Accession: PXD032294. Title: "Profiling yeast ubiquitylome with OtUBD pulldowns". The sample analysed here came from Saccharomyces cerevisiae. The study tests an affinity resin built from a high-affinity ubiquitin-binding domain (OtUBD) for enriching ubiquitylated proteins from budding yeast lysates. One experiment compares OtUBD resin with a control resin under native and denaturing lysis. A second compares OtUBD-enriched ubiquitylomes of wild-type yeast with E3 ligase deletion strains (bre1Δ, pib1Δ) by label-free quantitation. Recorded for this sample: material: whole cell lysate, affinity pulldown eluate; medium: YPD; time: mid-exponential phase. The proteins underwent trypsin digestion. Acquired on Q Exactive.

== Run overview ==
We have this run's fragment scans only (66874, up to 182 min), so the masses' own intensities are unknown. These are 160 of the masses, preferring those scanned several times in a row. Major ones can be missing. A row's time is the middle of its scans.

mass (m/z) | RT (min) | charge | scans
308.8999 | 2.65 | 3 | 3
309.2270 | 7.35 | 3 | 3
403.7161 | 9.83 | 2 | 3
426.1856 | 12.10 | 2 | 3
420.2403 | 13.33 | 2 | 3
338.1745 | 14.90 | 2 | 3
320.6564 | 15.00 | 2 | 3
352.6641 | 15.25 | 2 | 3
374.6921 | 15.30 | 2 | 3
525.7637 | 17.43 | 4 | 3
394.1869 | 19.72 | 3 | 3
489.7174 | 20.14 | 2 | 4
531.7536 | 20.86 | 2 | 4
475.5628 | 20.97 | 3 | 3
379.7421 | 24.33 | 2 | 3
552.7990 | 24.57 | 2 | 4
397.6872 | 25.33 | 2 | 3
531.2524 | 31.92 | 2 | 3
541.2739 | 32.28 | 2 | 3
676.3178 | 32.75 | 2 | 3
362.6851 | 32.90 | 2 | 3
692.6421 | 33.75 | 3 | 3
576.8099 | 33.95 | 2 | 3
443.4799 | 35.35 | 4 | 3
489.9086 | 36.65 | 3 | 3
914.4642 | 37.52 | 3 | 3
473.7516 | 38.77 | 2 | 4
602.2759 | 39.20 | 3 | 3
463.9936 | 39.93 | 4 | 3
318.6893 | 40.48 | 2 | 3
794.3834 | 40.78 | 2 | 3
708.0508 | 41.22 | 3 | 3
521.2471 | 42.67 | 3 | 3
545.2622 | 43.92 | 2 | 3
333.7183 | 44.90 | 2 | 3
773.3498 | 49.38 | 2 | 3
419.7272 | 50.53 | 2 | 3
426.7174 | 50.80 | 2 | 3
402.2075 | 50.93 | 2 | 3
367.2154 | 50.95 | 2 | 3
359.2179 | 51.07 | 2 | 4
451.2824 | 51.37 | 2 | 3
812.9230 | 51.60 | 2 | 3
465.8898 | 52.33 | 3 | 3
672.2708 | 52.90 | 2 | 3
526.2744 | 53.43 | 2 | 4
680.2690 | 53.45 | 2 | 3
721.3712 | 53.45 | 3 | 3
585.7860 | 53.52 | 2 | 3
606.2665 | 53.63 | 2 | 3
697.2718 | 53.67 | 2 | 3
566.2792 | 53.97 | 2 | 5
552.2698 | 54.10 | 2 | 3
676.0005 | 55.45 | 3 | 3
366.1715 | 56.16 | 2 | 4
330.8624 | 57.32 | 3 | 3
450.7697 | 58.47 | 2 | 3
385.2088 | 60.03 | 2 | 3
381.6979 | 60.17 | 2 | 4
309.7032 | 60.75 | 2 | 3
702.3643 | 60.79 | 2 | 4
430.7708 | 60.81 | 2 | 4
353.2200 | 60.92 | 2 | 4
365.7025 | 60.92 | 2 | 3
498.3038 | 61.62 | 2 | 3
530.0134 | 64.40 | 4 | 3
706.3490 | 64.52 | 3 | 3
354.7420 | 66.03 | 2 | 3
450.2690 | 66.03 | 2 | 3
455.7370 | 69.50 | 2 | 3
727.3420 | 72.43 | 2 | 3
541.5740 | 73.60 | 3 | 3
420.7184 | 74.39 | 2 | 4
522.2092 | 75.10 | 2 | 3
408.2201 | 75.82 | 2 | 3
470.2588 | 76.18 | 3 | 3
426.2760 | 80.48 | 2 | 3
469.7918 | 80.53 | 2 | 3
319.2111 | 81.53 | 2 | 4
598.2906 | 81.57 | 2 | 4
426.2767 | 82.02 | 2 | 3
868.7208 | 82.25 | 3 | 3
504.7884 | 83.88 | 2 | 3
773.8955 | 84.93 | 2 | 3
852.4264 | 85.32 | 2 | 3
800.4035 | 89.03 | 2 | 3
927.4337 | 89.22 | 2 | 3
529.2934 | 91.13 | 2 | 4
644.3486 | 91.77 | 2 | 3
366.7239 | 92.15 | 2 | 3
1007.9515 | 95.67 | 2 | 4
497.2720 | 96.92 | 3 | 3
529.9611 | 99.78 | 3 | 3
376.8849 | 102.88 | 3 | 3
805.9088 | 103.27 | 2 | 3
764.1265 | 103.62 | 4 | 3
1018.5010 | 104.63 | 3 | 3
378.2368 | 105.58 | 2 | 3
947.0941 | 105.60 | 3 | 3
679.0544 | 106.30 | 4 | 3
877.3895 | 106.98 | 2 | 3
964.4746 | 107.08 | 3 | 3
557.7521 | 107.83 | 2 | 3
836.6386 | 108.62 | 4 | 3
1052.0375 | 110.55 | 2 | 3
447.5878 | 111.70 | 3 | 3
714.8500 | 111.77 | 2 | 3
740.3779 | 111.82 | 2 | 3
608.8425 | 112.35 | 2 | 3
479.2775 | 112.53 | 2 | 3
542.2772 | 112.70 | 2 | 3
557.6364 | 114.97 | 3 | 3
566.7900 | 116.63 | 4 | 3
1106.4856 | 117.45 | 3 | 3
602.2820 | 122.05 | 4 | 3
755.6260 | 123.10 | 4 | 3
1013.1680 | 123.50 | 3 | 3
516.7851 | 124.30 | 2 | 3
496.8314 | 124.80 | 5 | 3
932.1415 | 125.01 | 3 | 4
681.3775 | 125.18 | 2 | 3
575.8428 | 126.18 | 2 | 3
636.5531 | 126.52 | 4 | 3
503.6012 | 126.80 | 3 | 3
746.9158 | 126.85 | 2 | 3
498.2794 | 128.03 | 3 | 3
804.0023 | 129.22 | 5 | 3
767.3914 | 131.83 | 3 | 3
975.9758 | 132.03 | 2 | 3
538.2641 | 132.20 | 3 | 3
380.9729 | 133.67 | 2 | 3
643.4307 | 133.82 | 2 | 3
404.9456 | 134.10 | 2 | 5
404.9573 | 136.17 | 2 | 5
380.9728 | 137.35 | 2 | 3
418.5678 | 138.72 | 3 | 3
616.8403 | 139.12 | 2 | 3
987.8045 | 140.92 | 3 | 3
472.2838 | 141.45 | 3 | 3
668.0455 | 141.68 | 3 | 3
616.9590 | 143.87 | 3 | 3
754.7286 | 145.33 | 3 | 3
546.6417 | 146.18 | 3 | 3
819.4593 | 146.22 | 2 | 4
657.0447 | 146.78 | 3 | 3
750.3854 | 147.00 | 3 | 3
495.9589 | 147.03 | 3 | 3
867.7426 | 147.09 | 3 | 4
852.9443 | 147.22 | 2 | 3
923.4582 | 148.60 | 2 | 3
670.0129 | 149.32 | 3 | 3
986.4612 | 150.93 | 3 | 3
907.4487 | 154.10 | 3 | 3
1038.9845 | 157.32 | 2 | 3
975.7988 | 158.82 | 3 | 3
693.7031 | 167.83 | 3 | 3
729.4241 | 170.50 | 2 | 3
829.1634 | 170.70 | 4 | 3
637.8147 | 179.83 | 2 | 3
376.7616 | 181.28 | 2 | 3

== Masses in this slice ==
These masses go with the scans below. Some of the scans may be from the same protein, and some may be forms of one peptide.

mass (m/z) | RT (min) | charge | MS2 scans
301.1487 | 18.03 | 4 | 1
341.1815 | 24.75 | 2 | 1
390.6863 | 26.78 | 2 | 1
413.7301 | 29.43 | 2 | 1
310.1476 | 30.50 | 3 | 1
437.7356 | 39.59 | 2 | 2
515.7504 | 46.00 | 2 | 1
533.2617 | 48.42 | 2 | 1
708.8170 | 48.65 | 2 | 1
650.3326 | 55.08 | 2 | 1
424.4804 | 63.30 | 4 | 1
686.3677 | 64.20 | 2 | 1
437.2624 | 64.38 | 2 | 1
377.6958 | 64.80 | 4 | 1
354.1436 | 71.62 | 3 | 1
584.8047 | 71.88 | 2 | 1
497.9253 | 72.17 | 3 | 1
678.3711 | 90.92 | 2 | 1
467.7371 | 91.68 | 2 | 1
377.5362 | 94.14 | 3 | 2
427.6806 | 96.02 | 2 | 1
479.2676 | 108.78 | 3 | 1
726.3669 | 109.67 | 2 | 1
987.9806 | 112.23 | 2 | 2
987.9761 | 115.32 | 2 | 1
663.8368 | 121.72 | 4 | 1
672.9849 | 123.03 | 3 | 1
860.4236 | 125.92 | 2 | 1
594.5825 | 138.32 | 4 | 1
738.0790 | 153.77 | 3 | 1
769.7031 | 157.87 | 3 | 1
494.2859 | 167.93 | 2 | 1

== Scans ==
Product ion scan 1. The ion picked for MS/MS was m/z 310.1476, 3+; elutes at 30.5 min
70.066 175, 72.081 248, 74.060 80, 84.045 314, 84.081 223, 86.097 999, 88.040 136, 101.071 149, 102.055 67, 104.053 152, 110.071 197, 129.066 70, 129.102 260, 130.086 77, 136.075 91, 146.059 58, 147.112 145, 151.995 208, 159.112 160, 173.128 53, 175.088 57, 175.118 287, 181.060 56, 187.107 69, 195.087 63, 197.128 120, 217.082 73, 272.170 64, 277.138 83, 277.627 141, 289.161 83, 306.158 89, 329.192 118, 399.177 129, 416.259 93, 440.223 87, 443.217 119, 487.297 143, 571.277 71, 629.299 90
Ion assignments: 175.12 = y1; 306.16 = y2; 443.22 = y3; 571.28 = y4; 277.63 = y4-17^2; 88.04 = a1; 217.08 = a2; 84.05 = immonium E-18; 86.10 = immonium L/I; 101.07 = immonium Q; 102.06 = immonium E; 104.05 = immonium M; 110.07 = immonium H
Sequence: DEIQHMR, 98%
From: Pyruvate dehydrogenase E1 component subunit alpha, mitochondrial (PDA1, P16387)

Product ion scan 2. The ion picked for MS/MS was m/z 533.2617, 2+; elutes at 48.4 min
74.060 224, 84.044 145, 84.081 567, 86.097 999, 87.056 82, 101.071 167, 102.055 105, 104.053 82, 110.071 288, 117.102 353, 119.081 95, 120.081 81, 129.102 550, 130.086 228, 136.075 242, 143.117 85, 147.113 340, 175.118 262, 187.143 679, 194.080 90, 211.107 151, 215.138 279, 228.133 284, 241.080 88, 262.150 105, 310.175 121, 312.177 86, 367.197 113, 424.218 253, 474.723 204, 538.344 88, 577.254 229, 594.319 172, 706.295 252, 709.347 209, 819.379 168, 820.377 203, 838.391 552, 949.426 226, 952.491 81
Ion assignments: 147.11 = y1; 310.18 = y2; 367.20 = y3; 424.22 = y4; 594.32 = y6; 709.35 = y7; 838.39 = y8; 228.13 = b2; 129.10 = y1-18; 130.09 = y1-17; 820.38 = y8-18; 949.43 = y9-17; 474.72 = y9-18^2; 211.11 = b2-17; 84.04 = immonium E-18; 84.08 = immonium K-17; 86.10 = immonium L/I; 101.07 = immonium Q; 102.06 = immonium E; 136.08 = immonium Y
Sequence: VQEDGLGGYK, 99%
From: Protein SKG6 (SKG6, P32900)

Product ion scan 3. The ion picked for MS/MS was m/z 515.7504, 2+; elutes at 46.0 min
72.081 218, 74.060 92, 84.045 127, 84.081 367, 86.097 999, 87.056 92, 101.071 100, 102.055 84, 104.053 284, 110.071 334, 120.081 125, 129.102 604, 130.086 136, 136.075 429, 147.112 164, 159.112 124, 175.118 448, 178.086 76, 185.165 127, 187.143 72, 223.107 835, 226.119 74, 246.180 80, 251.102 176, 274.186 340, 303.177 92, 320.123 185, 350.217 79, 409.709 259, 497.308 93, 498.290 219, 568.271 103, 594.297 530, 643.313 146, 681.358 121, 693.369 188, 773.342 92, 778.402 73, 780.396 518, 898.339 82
Ion assignments: 175.12 = y1; 594.30 = y5; 693.37 = y6; 780.40 = y7; 251.10 = b2; 320.12 = b3-18; 223.11 = a2; 72.08 = immonium V; 84.05 = immonium Q-17; 101.07 = immonium Q; 136.08 = immonium Y
Sequence: SYSVGYQAR, 99%
From: Choline kinase (CKI1, P20485)

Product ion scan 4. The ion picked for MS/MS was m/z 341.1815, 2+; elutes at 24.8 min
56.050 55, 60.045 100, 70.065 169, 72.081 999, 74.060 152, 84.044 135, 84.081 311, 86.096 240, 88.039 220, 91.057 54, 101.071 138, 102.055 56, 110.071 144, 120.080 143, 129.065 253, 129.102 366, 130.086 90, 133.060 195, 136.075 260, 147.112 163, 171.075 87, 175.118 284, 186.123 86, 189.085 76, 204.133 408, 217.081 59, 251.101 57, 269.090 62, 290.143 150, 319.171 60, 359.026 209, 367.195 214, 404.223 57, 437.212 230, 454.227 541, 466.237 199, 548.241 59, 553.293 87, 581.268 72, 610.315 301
Ion assignments: 147.11 = y1; 204.13 = y2; 367.20 = y3; 454.23 = y4; 553.29 = y5; 610.32 = y6; 129.07 = b2; 129.10 = y1-18; 130.09 = y1-17; 186.12 = y2-18; 101.07 = a2; 251.10 = SY internal; 60.05 = immonium S; 72.08 = immonium V; 84.08 = immonium K-17; 136.08 = immonium Y
Sequence: AGVSYGK, 99%
From: Pyruvate dehydrogenase E1 component subunit alpha, mitochondrial (PDA1, P16387)

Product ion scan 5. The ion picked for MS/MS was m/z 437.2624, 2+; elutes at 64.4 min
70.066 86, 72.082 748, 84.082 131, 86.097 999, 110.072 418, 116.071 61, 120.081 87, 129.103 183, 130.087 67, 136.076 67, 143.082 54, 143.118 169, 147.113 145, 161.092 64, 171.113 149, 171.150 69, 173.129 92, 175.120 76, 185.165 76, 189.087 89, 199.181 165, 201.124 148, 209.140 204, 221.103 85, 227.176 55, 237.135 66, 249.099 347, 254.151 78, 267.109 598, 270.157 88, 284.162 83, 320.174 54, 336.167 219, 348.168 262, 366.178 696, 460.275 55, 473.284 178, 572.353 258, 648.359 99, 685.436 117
Ion assignments: 175.12 = y1; 473.28 = y4; 572.35 = y5; 685.44 = y6; 189.09 = b2; 284.16 = b3-18; 161.09 = a2; 72.08 = immonium V; 86.10 = immonium L/I
Sequence: STIVNLAR, 99%
From: DNA polymerase epsilon subunit D (DPB4, Q04603)

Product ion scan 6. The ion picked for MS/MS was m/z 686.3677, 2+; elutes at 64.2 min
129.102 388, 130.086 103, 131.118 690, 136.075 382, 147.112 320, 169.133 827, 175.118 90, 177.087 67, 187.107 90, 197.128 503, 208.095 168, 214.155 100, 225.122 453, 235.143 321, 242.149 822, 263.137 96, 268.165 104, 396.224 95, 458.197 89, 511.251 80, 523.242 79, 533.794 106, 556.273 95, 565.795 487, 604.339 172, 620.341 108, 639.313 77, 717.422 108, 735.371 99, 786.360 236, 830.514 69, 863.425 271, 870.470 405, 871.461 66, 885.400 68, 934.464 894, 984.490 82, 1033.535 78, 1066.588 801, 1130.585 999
Ion assignments: 147.11 = y1; 620.34 = y5; 735.37 = y6; 863.43 = y7; 934.46 = y8; 1033.54 = y9; 1130.59 = y10; 565.80 = y10^2; 242.15 = b2; 129.10 = y1-18; 130.09 = y1-17; 870.47 = y8-64; 1066.59 = y10-64; 533.79 = y10-64^2; 225.12 = b2-17; 214.16 = a2; 169.13 = PV-28 internal; 197.13 = PV internal; 268.17 = PVA internal; 396.22 = QPVA internal; 511.25 = PVAQD internal
Sequence: IQPVAQDM(ox)NLVK, 99%
From: Choline kinase (CKI1, P20485)

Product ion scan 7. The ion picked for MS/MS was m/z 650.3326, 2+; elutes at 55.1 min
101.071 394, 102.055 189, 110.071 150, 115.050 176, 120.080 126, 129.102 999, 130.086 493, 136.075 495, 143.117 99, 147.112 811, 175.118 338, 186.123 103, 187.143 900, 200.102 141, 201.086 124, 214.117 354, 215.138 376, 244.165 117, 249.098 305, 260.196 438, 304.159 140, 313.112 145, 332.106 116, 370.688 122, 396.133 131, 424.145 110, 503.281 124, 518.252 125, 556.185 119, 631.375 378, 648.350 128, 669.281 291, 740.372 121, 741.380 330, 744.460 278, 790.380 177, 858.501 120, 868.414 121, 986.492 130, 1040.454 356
Ion assignments: 147.11 = y1; 260.20 = y2; 503.28 = y4; 631.38 = y5; 744.46 = y6; 858.50 = y7; 313.11 = b3; 669.28 = b6; 1040.45 = b9; 129.10 = y1-18; 130.09 = y1-17; 424.15 = b4-18; 101.07 = immonium Q; 102.06 = immonium E
Sequence: (pyro)-QNSENIKNELK, 99%
From: Vacuolar protein sorting-associated protein IST1 (IST1, P53843)

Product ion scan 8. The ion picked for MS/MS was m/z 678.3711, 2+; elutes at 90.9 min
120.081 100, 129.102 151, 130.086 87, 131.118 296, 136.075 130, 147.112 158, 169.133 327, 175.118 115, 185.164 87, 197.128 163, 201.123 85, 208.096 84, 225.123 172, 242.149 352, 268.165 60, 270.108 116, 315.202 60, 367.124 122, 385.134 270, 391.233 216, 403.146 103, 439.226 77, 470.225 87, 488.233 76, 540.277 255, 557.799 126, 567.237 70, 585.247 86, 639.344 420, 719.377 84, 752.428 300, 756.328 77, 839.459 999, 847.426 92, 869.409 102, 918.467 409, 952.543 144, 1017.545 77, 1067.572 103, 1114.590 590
Against scan 6, this peptide measures about 15.99 Da lighter. Shared peaks include scan 6's b2 and y1. Shifted by that mass: scan 6's y6 to 719.38, y7 to 847.43, y8 to 918.47, y9 to 1017.55, y10 to 1114.59.
Ion assignments: 147.11 = y1; 719.38 = y6; 847.43 = y7; 918.47 = y8; 1017.55 = y9; 1114.59 = y10; 557.80 = y10^2; 242.15 = b2; 129.10 = y1-18; 130.09 = y1-17; 225.12 = b2-17; 268.17 = PVA internal
Sequence: IQPVAQDMNLVK, 99%
From: Choline kinase (CKI1, P20485)

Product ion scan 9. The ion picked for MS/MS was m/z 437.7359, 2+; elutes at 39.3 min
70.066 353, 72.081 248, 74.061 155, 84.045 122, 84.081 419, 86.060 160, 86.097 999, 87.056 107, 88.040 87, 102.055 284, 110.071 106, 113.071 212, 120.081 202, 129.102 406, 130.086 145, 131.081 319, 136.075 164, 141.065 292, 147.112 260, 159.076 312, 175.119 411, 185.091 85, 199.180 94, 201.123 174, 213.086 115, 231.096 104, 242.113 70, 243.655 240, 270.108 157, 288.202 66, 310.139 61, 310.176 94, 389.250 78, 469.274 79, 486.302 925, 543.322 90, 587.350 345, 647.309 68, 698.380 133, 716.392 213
Ion assignments: 175.12 = y1; 288.20 = y2; 389.25 = y3; 486.30 = y4; 243.66 = y4^2; 587.35 = y5; 716.39 = y6; 159.08 = b2; 469.27 = y4-17; 698.38 = y6-18; 141.07 = b2-18; 270.11 = b3-18; 131.08 = a2; 213.09 = TE-18 internal; 231.10 = TE internal; 70.07 = immonium P; 74.06 = immonium T; 84.05 = immonium E-18; 86.10 = immonium L/I; 102.06 = immonium E
Sequence: GTETPTLR, 99%
From: Pyruvate dehydrogenase E1 component subunit alpha, mitochondrial (PDA1, P16387)

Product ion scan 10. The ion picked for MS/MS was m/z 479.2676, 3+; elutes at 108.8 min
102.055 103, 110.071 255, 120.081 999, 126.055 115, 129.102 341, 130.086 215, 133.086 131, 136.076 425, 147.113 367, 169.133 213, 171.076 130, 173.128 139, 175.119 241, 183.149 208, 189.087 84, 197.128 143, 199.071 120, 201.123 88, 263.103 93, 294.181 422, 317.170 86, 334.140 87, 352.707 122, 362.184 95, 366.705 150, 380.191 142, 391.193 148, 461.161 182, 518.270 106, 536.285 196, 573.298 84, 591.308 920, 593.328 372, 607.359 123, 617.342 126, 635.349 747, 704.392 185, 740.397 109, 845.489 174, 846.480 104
Ion assignments: 175.12 = y1; 391.19 = y3; 591.31 = y5; 704.39 = y6; 380.19 = b3; 536.29 = b5; 635.35 = b6; 366.71 = b7^2; 845.49 = b8; 573.30 = y5-18; 362.18 = b3-18; 518.27 = b5-18; 617.34 = b6-18; 102.06 = a1; 607.36 = a6; 169.13 = VP-28 internal; 173.13 = LS-28 internal; 197.13 = VP internal; 201.12 = LS internal; 110.07 = immonium H
Sequence: ELHVGVPLLSSER, 99%
From: Choline kinase (CKI1, P20485)

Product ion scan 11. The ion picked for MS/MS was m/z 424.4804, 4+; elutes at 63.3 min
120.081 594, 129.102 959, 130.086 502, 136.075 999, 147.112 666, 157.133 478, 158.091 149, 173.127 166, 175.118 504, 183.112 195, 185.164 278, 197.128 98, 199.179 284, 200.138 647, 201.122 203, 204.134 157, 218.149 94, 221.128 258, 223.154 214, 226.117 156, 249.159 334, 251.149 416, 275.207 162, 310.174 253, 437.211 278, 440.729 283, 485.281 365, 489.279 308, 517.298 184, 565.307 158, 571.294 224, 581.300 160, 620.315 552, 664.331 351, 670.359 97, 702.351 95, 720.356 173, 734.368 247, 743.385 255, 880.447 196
Ion assignments: 147.11 = y1; 880.45 = y7; 440.73 = y7^2; 129.10 = y1-18; 130.09 = y1-17; 200.14 = a2
Sequence: NLHHLSLPQEEHLK, 60%; DVLKYLISDNGDSKK, 10%; anything else, 30%
The fragments do not clearly separate these candidates.
From: Cytochrome oxidase assembly protein SHY1 (SHY1, P53266), if the peptide is right

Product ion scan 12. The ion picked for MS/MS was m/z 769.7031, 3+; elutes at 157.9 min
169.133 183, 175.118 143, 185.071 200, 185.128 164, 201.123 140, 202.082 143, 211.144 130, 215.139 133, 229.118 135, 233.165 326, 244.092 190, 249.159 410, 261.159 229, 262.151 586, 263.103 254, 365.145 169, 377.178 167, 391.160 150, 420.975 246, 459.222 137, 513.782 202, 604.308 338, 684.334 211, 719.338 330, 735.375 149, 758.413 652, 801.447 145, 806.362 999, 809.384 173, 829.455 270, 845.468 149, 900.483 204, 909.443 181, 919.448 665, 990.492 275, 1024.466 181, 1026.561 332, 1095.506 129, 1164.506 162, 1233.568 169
Ion assignments: 175.12 = y1; 262.15 = y2; 377.18 = y3; 604.31 = y5; 719.34 = y6; 806.36 = y7; 919.45 = y8; 990.49 = y9; 1233.57 = y11; 809.38 = b7-18; 909.44 = b8-17; 249.16 = a2; 185.13 = AL internal; 201.12 = IS internal; 202.08 = SN internal; 229.12 = ID internal; 244.09 = DQ internal; 263.10 = FD internal; 365.15 = SNY internal; 391.16 = FDQ internal
Sequence: YISNYVSVFDQALSDNIDSR as its M+1 isotope, 90%
From: Guanine nucleotide-binding protein subunit beta 1 (GPB1, Q08886)

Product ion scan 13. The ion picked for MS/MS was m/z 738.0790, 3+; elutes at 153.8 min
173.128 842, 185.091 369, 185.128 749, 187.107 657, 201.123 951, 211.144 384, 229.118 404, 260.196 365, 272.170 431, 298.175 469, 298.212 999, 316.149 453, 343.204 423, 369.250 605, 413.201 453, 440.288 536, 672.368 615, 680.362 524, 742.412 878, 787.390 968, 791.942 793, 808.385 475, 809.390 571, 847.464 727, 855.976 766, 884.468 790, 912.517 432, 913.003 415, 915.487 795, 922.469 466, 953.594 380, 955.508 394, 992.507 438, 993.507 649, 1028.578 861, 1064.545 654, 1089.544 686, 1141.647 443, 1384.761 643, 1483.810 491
Ion assignments: nothing assigned
Sequence: unidentified

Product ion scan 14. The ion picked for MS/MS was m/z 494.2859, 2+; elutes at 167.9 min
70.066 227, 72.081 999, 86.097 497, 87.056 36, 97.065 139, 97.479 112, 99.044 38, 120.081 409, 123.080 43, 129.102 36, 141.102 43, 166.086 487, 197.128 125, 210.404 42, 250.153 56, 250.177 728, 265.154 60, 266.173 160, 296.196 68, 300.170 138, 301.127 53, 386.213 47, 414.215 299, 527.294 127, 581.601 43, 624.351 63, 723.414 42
Ion assignments: 166.09 = y1; 265.15 = y2; 300.17 = b2; 414.22 = b3; 527.29 = b4; 624.35 = b5; 723.41 = b6; 386.21 = a3; 197.13 = PV internal; 296.20 = PVV internal; 301.13 = WN internal; 70.07 = immonium P; 72.08 = immonium V; 86.10 = immonium L/I; 87.06 = immonium N; 120.08 = immonium F
Sequence: LWNLPVVF, 99%
From: Pyruvate dehydrogenase E1 component subunit alpha, mitochondrial (PDA1, P16387)

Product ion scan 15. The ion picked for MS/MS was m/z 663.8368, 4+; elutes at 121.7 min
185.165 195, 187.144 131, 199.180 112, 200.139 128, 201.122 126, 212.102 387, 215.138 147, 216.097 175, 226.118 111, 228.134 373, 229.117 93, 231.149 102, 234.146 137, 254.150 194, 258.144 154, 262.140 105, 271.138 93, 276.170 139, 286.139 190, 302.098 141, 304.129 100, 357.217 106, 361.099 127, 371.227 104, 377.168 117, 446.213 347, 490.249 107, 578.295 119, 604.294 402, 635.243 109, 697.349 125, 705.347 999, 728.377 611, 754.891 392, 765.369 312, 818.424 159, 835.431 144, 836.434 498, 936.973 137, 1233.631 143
Ion assignments: nothing assigned
Sequence: unknown

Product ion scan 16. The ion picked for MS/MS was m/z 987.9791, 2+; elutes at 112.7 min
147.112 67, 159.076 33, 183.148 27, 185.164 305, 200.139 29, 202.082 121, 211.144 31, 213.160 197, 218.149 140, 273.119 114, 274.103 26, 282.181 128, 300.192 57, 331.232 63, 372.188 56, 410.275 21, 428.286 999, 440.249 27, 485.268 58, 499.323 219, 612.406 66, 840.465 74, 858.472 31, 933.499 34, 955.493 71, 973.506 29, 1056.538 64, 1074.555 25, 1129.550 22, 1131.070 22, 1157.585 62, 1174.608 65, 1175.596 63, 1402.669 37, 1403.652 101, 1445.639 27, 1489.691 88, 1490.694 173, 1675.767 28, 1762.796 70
Ion assignments: 147.11 = y1; 1402.67 = y13; 1489.69 = y14; 273.12 = b3; 372.19 = b4; 485.27 = b5; 1490.69 = y14+i
Sequence: QGSVISSSDSSTGFTERTK as its M+1 isotope, 60%; anything else, 40%
From: Guanine nucleotide-binding protein subunit beta 1 (GPB1, Q08886), if the peptide is right

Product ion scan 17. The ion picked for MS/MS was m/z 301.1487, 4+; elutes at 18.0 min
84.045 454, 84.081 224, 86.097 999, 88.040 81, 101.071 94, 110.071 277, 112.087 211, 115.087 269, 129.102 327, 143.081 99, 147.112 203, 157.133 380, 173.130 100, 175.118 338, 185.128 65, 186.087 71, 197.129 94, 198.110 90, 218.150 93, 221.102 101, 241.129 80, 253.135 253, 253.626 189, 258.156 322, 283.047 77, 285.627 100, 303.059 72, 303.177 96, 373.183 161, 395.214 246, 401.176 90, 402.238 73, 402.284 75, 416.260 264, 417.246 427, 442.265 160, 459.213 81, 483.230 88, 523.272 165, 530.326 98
Ion assignments: 175.12 = y1; 459.21 = y3; 258.16 = b2; 373.18 = b3; 395.21 = y3-64; 523.27 = y4-64; 285.63 = y4-17^2; 241.13 = b2-17; 401.18 = RDE internal; 84.05 = immonium E-18; 86.10 = immonium L/I; 88.04 = immonium D; 101.07 = immonium Q; 110.07 = immonium H; 112.09 = immonium R-17
Sequence: TRDEIQHM(ox)R, 95%
From: Pyruvate dehydrogenase E1 component subunit alpha, mitochondrial (PDA1, P16387)

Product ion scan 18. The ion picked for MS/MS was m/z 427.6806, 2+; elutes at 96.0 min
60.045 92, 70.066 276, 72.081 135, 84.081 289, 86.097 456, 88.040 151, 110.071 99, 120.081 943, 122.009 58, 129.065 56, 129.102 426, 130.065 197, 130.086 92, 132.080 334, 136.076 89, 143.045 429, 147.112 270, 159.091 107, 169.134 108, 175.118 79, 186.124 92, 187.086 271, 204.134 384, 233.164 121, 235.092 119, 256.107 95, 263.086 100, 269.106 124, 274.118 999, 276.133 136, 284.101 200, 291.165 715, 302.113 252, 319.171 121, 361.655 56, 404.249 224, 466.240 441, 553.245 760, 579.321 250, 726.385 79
Ion assignments: 147.11 = y1; 204.13 = y2; 291.17 = y3; 404.25 = y4; 553.25 = y5; 302.11 = b2; 129.10 = y1-18; 130.09 = y1-17; 186.12 = y2-18; 361.66 = y6-17^2; 284.10 = b2-18; 88.04 = a1; 274.12 = a2; 235.09 = C(mmts)L-28 internal; 263.09 = C(mmts)L internal; 60.05 = immonium S; 84.08 = immonium K-17; 86.10 = immonium L/I; 159.09 = immonium W
Sequence: DWC(mmts)LSGK, 99%
From: Pyruvate dehydrogenase E1 component subunit alpha, mitochondrial (PDA1, P16387)
Further peaks fit a co-eluting peptide: AGFLFSGR [z=2] - 129.07 = b2; 175.12 = y1; 276.13 = b3; 319.17 = y3; 466.24 = y4; 579.32 = y5; 726.39 = y6

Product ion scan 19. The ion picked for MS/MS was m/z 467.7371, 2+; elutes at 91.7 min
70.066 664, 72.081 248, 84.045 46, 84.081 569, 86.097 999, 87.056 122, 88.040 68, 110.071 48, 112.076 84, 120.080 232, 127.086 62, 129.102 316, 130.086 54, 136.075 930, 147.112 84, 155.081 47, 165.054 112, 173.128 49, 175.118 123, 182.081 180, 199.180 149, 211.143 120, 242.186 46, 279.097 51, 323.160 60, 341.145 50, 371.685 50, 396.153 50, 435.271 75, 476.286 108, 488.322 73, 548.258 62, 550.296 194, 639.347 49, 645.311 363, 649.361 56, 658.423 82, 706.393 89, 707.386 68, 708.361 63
Ion assignments: 182.08 = y1; 242.19 = b2; 476.29 = b4; 639.35 = b5; 279.10 = y2-17; 84.08 = immonium K-17; 86.10 = immonium L/I; 87.06 = immonium N; 120.08 = immonium F; 136.08 = immonium Y
Sequence: KLSFYNY, 98%
From: Protein GMH1 (GMH1, P36125)

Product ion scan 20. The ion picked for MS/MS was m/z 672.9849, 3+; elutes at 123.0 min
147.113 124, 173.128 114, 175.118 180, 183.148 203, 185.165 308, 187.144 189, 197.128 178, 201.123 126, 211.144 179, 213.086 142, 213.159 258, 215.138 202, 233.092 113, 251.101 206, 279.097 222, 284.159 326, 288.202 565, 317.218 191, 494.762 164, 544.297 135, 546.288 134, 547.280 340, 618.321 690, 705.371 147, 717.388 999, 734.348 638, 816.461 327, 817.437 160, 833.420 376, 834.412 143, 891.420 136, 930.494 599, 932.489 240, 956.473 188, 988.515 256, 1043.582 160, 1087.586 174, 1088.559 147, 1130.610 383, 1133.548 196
Ion assignments: 147.11 = y1; 317.22 = y3; 956.47 = y8; 705.37 = y12^2; 279.10 = b2; 251.10 = a2
Sequence: YDEEAPDLKDFYVDGIK, 90%
From: Guanine nucleotide-binding protein subunit beta 1 (GPB1, Q08886)

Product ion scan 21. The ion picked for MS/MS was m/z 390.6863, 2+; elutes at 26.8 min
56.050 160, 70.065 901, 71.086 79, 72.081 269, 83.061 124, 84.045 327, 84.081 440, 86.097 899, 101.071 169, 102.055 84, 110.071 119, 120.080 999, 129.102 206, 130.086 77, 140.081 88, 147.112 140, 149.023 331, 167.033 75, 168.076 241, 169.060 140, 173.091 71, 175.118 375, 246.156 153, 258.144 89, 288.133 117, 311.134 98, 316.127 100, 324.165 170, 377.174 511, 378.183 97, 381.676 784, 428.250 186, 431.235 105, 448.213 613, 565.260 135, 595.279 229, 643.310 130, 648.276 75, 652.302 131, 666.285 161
Ion assignments: 377.17 = y3; 448.21 = y4; 595.28 = y5; 652.30 = y6; 324.17 = b6^2; 168.08 = b2-18; 169.06 = b2-17; 316.13 = b3-17; 101.07 = a1; 381.68 = precursor-18^2; 84.05 = immonium Q-17; 120.08 = immonium F
Sequence: QGFASRD, 99%
From: Pyruvate dehydrogenase E1 component subunit alpha, mitochondrial (PDA1, P16387)

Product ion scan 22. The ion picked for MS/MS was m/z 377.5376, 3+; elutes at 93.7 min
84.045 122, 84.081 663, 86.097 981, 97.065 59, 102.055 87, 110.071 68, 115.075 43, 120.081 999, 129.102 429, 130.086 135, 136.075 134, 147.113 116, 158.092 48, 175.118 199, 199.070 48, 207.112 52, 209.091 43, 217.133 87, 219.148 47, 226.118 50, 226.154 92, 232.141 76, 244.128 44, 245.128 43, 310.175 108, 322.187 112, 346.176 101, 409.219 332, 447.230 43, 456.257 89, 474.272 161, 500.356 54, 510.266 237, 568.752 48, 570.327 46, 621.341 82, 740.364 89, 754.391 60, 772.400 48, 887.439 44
Ion assignments: 175.12 = y1; 322.19 = y2; 409.22 = y3; 510.27 = y4; 226.15 = b2; 474.27 = b4; 621.34 = b5; 158.09 = y1-17; 740.36 = y6-18; 887.44 = y7-18; 456.26 = b4-18; 346.18 = PFT internal; 84.08 = immonium K-17; 120.08 = immonium F
Sequence: KPFTFTSFR, 99%
From: Guanine nucleotide-binding protein subunit beta 1 (GPB1, Q08886)

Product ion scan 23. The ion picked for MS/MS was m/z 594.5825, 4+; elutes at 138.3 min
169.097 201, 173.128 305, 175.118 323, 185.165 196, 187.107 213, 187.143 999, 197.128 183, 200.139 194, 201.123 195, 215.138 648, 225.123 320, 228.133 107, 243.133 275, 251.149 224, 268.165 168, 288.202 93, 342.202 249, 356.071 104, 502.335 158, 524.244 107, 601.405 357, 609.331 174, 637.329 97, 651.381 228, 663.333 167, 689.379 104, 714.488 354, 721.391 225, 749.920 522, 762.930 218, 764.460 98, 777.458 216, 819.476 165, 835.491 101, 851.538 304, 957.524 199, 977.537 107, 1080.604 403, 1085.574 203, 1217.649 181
Ion assignments: 175.12 = y1; 288.20 = y2; 502.34 = y4; 601.41 = y5; 714.49 = y6; 851.54 = y7; 762.93 = y13^2; 819.48 = y14^2; 215.14 = b2; 197.13 = b2-18; 187.14 = a2; 342.20 = LVE internal
Sequence: LTVTDAHLVEGM(ox)QLHLVLTLR, 90%
From: NEDD8-like protein RUB1 (RUB1, Q03919)

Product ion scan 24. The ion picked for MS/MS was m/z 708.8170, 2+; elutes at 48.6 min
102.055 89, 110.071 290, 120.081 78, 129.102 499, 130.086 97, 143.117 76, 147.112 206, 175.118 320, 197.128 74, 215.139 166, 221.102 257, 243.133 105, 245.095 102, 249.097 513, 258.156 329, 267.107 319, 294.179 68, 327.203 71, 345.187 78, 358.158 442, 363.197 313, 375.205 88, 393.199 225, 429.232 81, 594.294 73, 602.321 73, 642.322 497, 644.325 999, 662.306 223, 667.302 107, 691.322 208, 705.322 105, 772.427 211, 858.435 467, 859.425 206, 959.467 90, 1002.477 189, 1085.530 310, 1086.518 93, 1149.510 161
Ion assignments: 175.12 = y1; 602.32 = y5; 772.43 = y7; 1002.48 = y9; 1149.51 = y10; 267.11 = b2; 249.10 = b2-18; 102.06 = a1; 110.07 = immonium H
Sequence: EHM(ox)DDGINEAIR as its M+1 isotope, 90%
From: Vacuolar protein sorting-associated protein IST1 (IST1, P53843)

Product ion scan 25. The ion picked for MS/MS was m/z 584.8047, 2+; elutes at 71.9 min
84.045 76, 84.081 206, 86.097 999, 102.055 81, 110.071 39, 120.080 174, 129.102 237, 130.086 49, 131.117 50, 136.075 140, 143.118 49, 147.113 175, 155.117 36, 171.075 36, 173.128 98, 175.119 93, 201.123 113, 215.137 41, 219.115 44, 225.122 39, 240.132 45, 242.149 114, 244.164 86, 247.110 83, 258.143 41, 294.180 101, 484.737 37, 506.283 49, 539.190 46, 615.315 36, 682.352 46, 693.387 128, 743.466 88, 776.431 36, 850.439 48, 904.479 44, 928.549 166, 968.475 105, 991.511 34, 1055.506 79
Ion assignments: 147.11 = y1; 294.18 = y2; 693.39 = y6; 968.48 = y9; 484.74 = y9^2; 1055.51 = y10; 201.12 = b2; 258.14 = b3; 129.10 = y1-18; 130.09 = y1-17; 904.48 = y9-64; 991.51 = y10-64; 240.13 = b3-18; 173.13 = a2; 84.08 = immonium K-17; 86.10 = immonium L/I; 120.08 = immonium F
Sequence: ISGAM(ox)TNAIFK, 99%
From: Choline kinase (CKI1, P20485)

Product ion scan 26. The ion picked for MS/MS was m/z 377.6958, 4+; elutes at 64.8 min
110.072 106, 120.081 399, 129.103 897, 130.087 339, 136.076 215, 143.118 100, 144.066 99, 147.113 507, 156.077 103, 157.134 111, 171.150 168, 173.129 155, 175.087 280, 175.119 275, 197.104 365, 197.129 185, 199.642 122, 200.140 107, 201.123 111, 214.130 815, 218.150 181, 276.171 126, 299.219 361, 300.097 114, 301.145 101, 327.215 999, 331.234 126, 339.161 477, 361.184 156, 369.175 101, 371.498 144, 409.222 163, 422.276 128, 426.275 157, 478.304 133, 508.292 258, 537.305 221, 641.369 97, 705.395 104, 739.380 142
Ion assignments: 147.11 = y1; 422.28 = y3; 537.31 = y4; 739.38 = y5; 214.13 = b2; 327.22 = b3; 129.10 = y1-18; 130.09 = y1-17; 361.18 = y5-18^2; 197.10 = b2-17; 299.22 = a3; 276.17 = FK internal; 120.08 = immonium F
Sequence: GRIPEDTW(ox)DFKK, 90%
From: Pyruvate dehydrogenase E1 component subunit alpha, mitochondrial (PDA1, P16387)

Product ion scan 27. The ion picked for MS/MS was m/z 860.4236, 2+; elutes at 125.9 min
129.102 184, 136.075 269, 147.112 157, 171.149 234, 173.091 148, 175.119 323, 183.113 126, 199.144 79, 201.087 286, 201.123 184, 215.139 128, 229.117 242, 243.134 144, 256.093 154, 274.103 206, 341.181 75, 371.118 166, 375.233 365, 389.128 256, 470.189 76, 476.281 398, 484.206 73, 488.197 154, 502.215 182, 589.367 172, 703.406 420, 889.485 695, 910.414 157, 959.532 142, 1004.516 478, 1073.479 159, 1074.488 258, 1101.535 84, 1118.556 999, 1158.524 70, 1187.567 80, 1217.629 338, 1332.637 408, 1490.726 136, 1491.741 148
Ion assignments: nothing assigned
Sequence: unassigned
Part of the spectrum fits: IDGTDVNDWNLTSLR [z=2] - 175.12 = y1; 229.12 = b2; 375.23 = y3; 476.28 = y4; 502.22 = b5; 589.37 = y5; 703.41 = y6; 889.49 = y7; 1004.52 = y8; 1118.56 = y9; 1217.63 = y10; 1490.73 = y13

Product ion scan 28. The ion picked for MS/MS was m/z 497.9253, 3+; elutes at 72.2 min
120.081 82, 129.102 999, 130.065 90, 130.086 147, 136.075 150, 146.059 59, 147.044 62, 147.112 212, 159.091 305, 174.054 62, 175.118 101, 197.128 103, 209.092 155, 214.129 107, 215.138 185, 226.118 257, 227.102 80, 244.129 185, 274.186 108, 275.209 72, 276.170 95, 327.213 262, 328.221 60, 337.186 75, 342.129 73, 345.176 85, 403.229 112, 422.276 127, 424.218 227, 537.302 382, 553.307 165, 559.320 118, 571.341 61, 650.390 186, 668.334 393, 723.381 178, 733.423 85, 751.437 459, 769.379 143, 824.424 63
Against scan 26, this peptide measures about 16.00 Da lighter. Recurring here: scan 26's b2, b3, y1, y3 and y4. Moved by the same mass: scan 26's y5 to 723.38.
Ion assignments: 147.11 = y1; 275.21 = y2; 422.28 = y3; 537.30 = y4; 723.38 = y5; 824.42 = y6; 214.13 = b2; 327.21 = b3; 553.31 = b5; 668.33 = b6; 769.38 = b7; 129.10 = y1-18; 130.09 = y1-17; 342.13 = PED internal; 120.08 = immonium F; 159.09 = immonium W
Sequence: GRIPEDTWDFKK, 99%
From: Pyruvate dehydrogenase E1 component subunit alpha, mitochondrial (PDA1, P16387)

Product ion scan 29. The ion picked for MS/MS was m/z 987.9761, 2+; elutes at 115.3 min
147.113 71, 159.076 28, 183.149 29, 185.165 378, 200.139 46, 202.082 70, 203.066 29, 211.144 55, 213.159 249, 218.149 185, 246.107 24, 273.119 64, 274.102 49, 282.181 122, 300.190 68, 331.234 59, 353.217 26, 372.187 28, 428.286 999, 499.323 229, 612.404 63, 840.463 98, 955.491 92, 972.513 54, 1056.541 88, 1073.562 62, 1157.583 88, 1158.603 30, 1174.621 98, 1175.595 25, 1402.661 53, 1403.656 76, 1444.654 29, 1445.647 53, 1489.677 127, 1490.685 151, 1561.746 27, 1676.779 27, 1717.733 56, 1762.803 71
Ion assignments: 147.11 = y1; 1489.68 = y14; 273.12 = b3; 372.19 = b4; 1490.69 = y14+i
Sequence: QGSVISSSDSSTGFTERTK as its M+1 isotope, 75%; anything else, 25%
From: Guanine nucleotide-binding protein subunit beta 1 (GPB1, Q08886), if the peptide is right

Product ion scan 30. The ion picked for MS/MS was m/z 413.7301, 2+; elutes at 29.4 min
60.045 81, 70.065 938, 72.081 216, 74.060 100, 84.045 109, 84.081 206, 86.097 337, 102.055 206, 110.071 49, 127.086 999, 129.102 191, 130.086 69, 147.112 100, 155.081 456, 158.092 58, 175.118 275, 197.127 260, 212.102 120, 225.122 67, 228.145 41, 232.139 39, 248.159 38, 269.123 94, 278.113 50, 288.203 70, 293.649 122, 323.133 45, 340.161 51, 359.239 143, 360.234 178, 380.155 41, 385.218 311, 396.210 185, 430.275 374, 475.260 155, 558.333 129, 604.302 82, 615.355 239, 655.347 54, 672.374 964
Ion assignments: 175.12 = y1; 288.20 = y2; 359.24 = y3; 430.28 = y4; 558.33 = y5; 615.36 = y6; 672.37 = y7; 385.22 = y8^2; 155.08 = b2; 212.10 = b3; 269.12 = b4; 158.09 = y1-17; 655.35 = y7-17; 380.16 = b5-17; 127.09 = a2; 340.16 = PGGQ internal; 70.07 = immonium P; 84.05 = immonium Q-17; 86.10 = immonium L/I
Sequence: GPGGQAALR, 99%
From: Small ribosomal subunit protein uS11A (RPS14A, P06367) (or a close relative)

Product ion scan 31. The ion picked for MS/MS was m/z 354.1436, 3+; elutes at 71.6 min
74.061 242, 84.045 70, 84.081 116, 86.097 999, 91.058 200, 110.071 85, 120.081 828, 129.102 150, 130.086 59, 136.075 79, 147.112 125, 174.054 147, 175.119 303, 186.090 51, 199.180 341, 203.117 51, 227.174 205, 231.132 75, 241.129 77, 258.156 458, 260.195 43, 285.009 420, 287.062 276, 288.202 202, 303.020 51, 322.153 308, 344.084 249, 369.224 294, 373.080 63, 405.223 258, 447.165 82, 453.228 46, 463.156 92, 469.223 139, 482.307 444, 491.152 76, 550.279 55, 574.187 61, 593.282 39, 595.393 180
Ion assignments: 175.12 = y1; 322.15 = y2; 469.22 = y3; 287.06 = b2; 344.08 = b3; 491.15 = b4; 258.16 = y2-64; 405.22 = y3-64; 574.19 = b5-18; 463.16 = a4; 74.06 = immonium T; 110.07 = immonium H; 120.08 = immonium F
Sequence: C(mmts)HGFTFM(ox)R, 99%
From: Pyruvate dehydrogenase E1 component subunit alpha, mitochondrial (PDA1, P16387)

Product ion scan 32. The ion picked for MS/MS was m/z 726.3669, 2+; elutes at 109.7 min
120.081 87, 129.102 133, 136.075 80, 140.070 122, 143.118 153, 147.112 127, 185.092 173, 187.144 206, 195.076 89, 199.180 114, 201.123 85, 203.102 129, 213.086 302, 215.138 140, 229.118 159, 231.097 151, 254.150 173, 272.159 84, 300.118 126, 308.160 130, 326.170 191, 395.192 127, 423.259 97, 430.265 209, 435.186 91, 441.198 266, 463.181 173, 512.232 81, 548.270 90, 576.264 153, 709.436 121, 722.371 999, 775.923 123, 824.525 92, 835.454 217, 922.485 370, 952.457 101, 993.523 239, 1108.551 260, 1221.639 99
Ion assignments: 147.11 = y1; 423.26 = y3; 722.37 = y6; 835.45 = y7; 922.49 = y8; 993.52 = y9; 1108.55 = y10; 1221.64 = y11; 231.10 = b2; 129.10 = y1-18; 213.09 = b2-18; 326.17 = b3-18; 441.20 = b4-18; 512.23 = b5-18; 203.10 = a2; 185.09 = PS internal; 187.14 = TL-28 internal; 201.12 = SL internal; 215.14 = TL internal; 229.12 = LD internal; 254.15 = ASL-18 internal; 272.16 = ASL internal; 300.12 = PSD internal; 463.18 = PSDY internal; 576.26 = PSDYL internal; 136.08 = immonium Y
Sequence: ETLDASLPSDYLK, 99%
From: Choline kinase (CKI1, P20485)

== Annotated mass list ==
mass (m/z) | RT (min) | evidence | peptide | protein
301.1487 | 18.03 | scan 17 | TRDEIQHM(ox)R | PDA1
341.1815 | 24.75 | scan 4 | AGVSYGK | PDA1
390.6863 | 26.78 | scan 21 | QGFASRD | PDA1
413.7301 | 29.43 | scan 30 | GPGGQAALR | RPS14A (or a close relative)
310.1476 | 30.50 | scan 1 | DEIQHMR | PDA1
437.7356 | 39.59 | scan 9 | GTETPTLR | PDA1
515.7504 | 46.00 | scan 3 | SYSVGYQAR | CKI1
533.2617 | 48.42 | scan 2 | VQEDGLGGYK | SKG6
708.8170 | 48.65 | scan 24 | EHM(ox)DDGINEAIR as its M+1 isotope | IST1
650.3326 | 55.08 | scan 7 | (pyro)-QNSENIKNELK | IST1
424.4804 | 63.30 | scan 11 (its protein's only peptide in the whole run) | NLHHLSLPQEEHLK (uncertain) | SHY1, if the peptide is right (rests on one peptide)
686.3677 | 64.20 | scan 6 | IQPVAQDM(ox)NLVK | CKI1
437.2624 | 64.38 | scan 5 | STIVNLAR | DPB4
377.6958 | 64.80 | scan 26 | GRIPEDTW(ox)DFKK | PDA1
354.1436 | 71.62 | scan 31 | C(mmts)HGFTFM(ox)R | PDA1
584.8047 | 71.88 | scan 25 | ISGAM(ox)TNAIFK | CKI1
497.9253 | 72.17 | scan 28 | GRIPEDTWDFKK | PDA1
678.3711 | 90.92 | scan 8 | IQPVAQDMNLVK | CKI1
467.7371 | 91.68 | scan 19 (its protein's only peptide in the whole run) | KLSFYNY | GMH1 (rests on one peptide)
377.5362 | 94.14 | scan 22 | KPFTFTSFR | GPB1
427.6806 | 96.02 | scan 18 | DWC(mmts)LSGK | PDA1
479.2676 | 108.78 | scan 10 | ELHVGVPLLSSER | CKI1
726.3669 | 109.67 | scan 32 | ETLDASLPSDYLK | CKI1
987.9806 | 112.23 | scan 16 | QGSVISSSDSSTGFTERTK as its M+1 isotope (uncertain) | GPB1, if the peptide is right
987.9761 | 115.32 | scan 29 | QGSVISSSDSSTGFTERTK as its M+1 isotope (uncertain) | GPB1, if the peptide is right
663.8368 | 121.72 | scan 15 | unlabelled | -
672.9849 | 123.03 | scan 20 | YDEEAPDLKDFYVDGIK | GPB1
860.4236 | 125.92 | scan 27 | unlabelled | -
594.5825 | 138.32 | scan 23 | LTVTDAHLVEGM(ox)QLHLVLTLR | RUB1
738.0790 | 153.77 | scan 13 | unlabelled | -
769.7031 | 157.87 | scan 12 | YISNYVSVFDQALSDNIDSR as its M+1 isotope | GPB1
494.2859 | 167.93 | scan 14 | LWNLPVVF | PDA1

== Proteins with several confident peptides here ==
- Scans 1, 4, 9, 14, 17, 18, 21, 26, 28 and 31: 9 peptides of Pyruvate dehydrogenase E1 component subunit alpha, mitochondrial (PDA1, P16387). These scans cover residues 140-147, 163-169, 233-240, 291-297, 323-331 and 394-420 of its 420 residues.
- Scans 3, 6, 8, 10, 25 and 32: 5 peptides of Choline kinase (CKI1, P20485). These scans cover residues 12-20, 108-120, 141-163 and 245-257 of its 582 residues.
- Scans 7 and 24: 2 peptides of Vacuolar protein sorting-associated protein IST1 (IST1, P53843). These scans cover residues 99-110 and 242-252 of its 298 residues.
- Scans 12, 20 and 22: 3 peptides of Guanine nucleotide-binding protein subunit beta 1 (GPB1, Q08886). These scans cover residues 44-63, 80-88 and 317-333 of its 897 residues. Scans 16 and 29 may belong here too.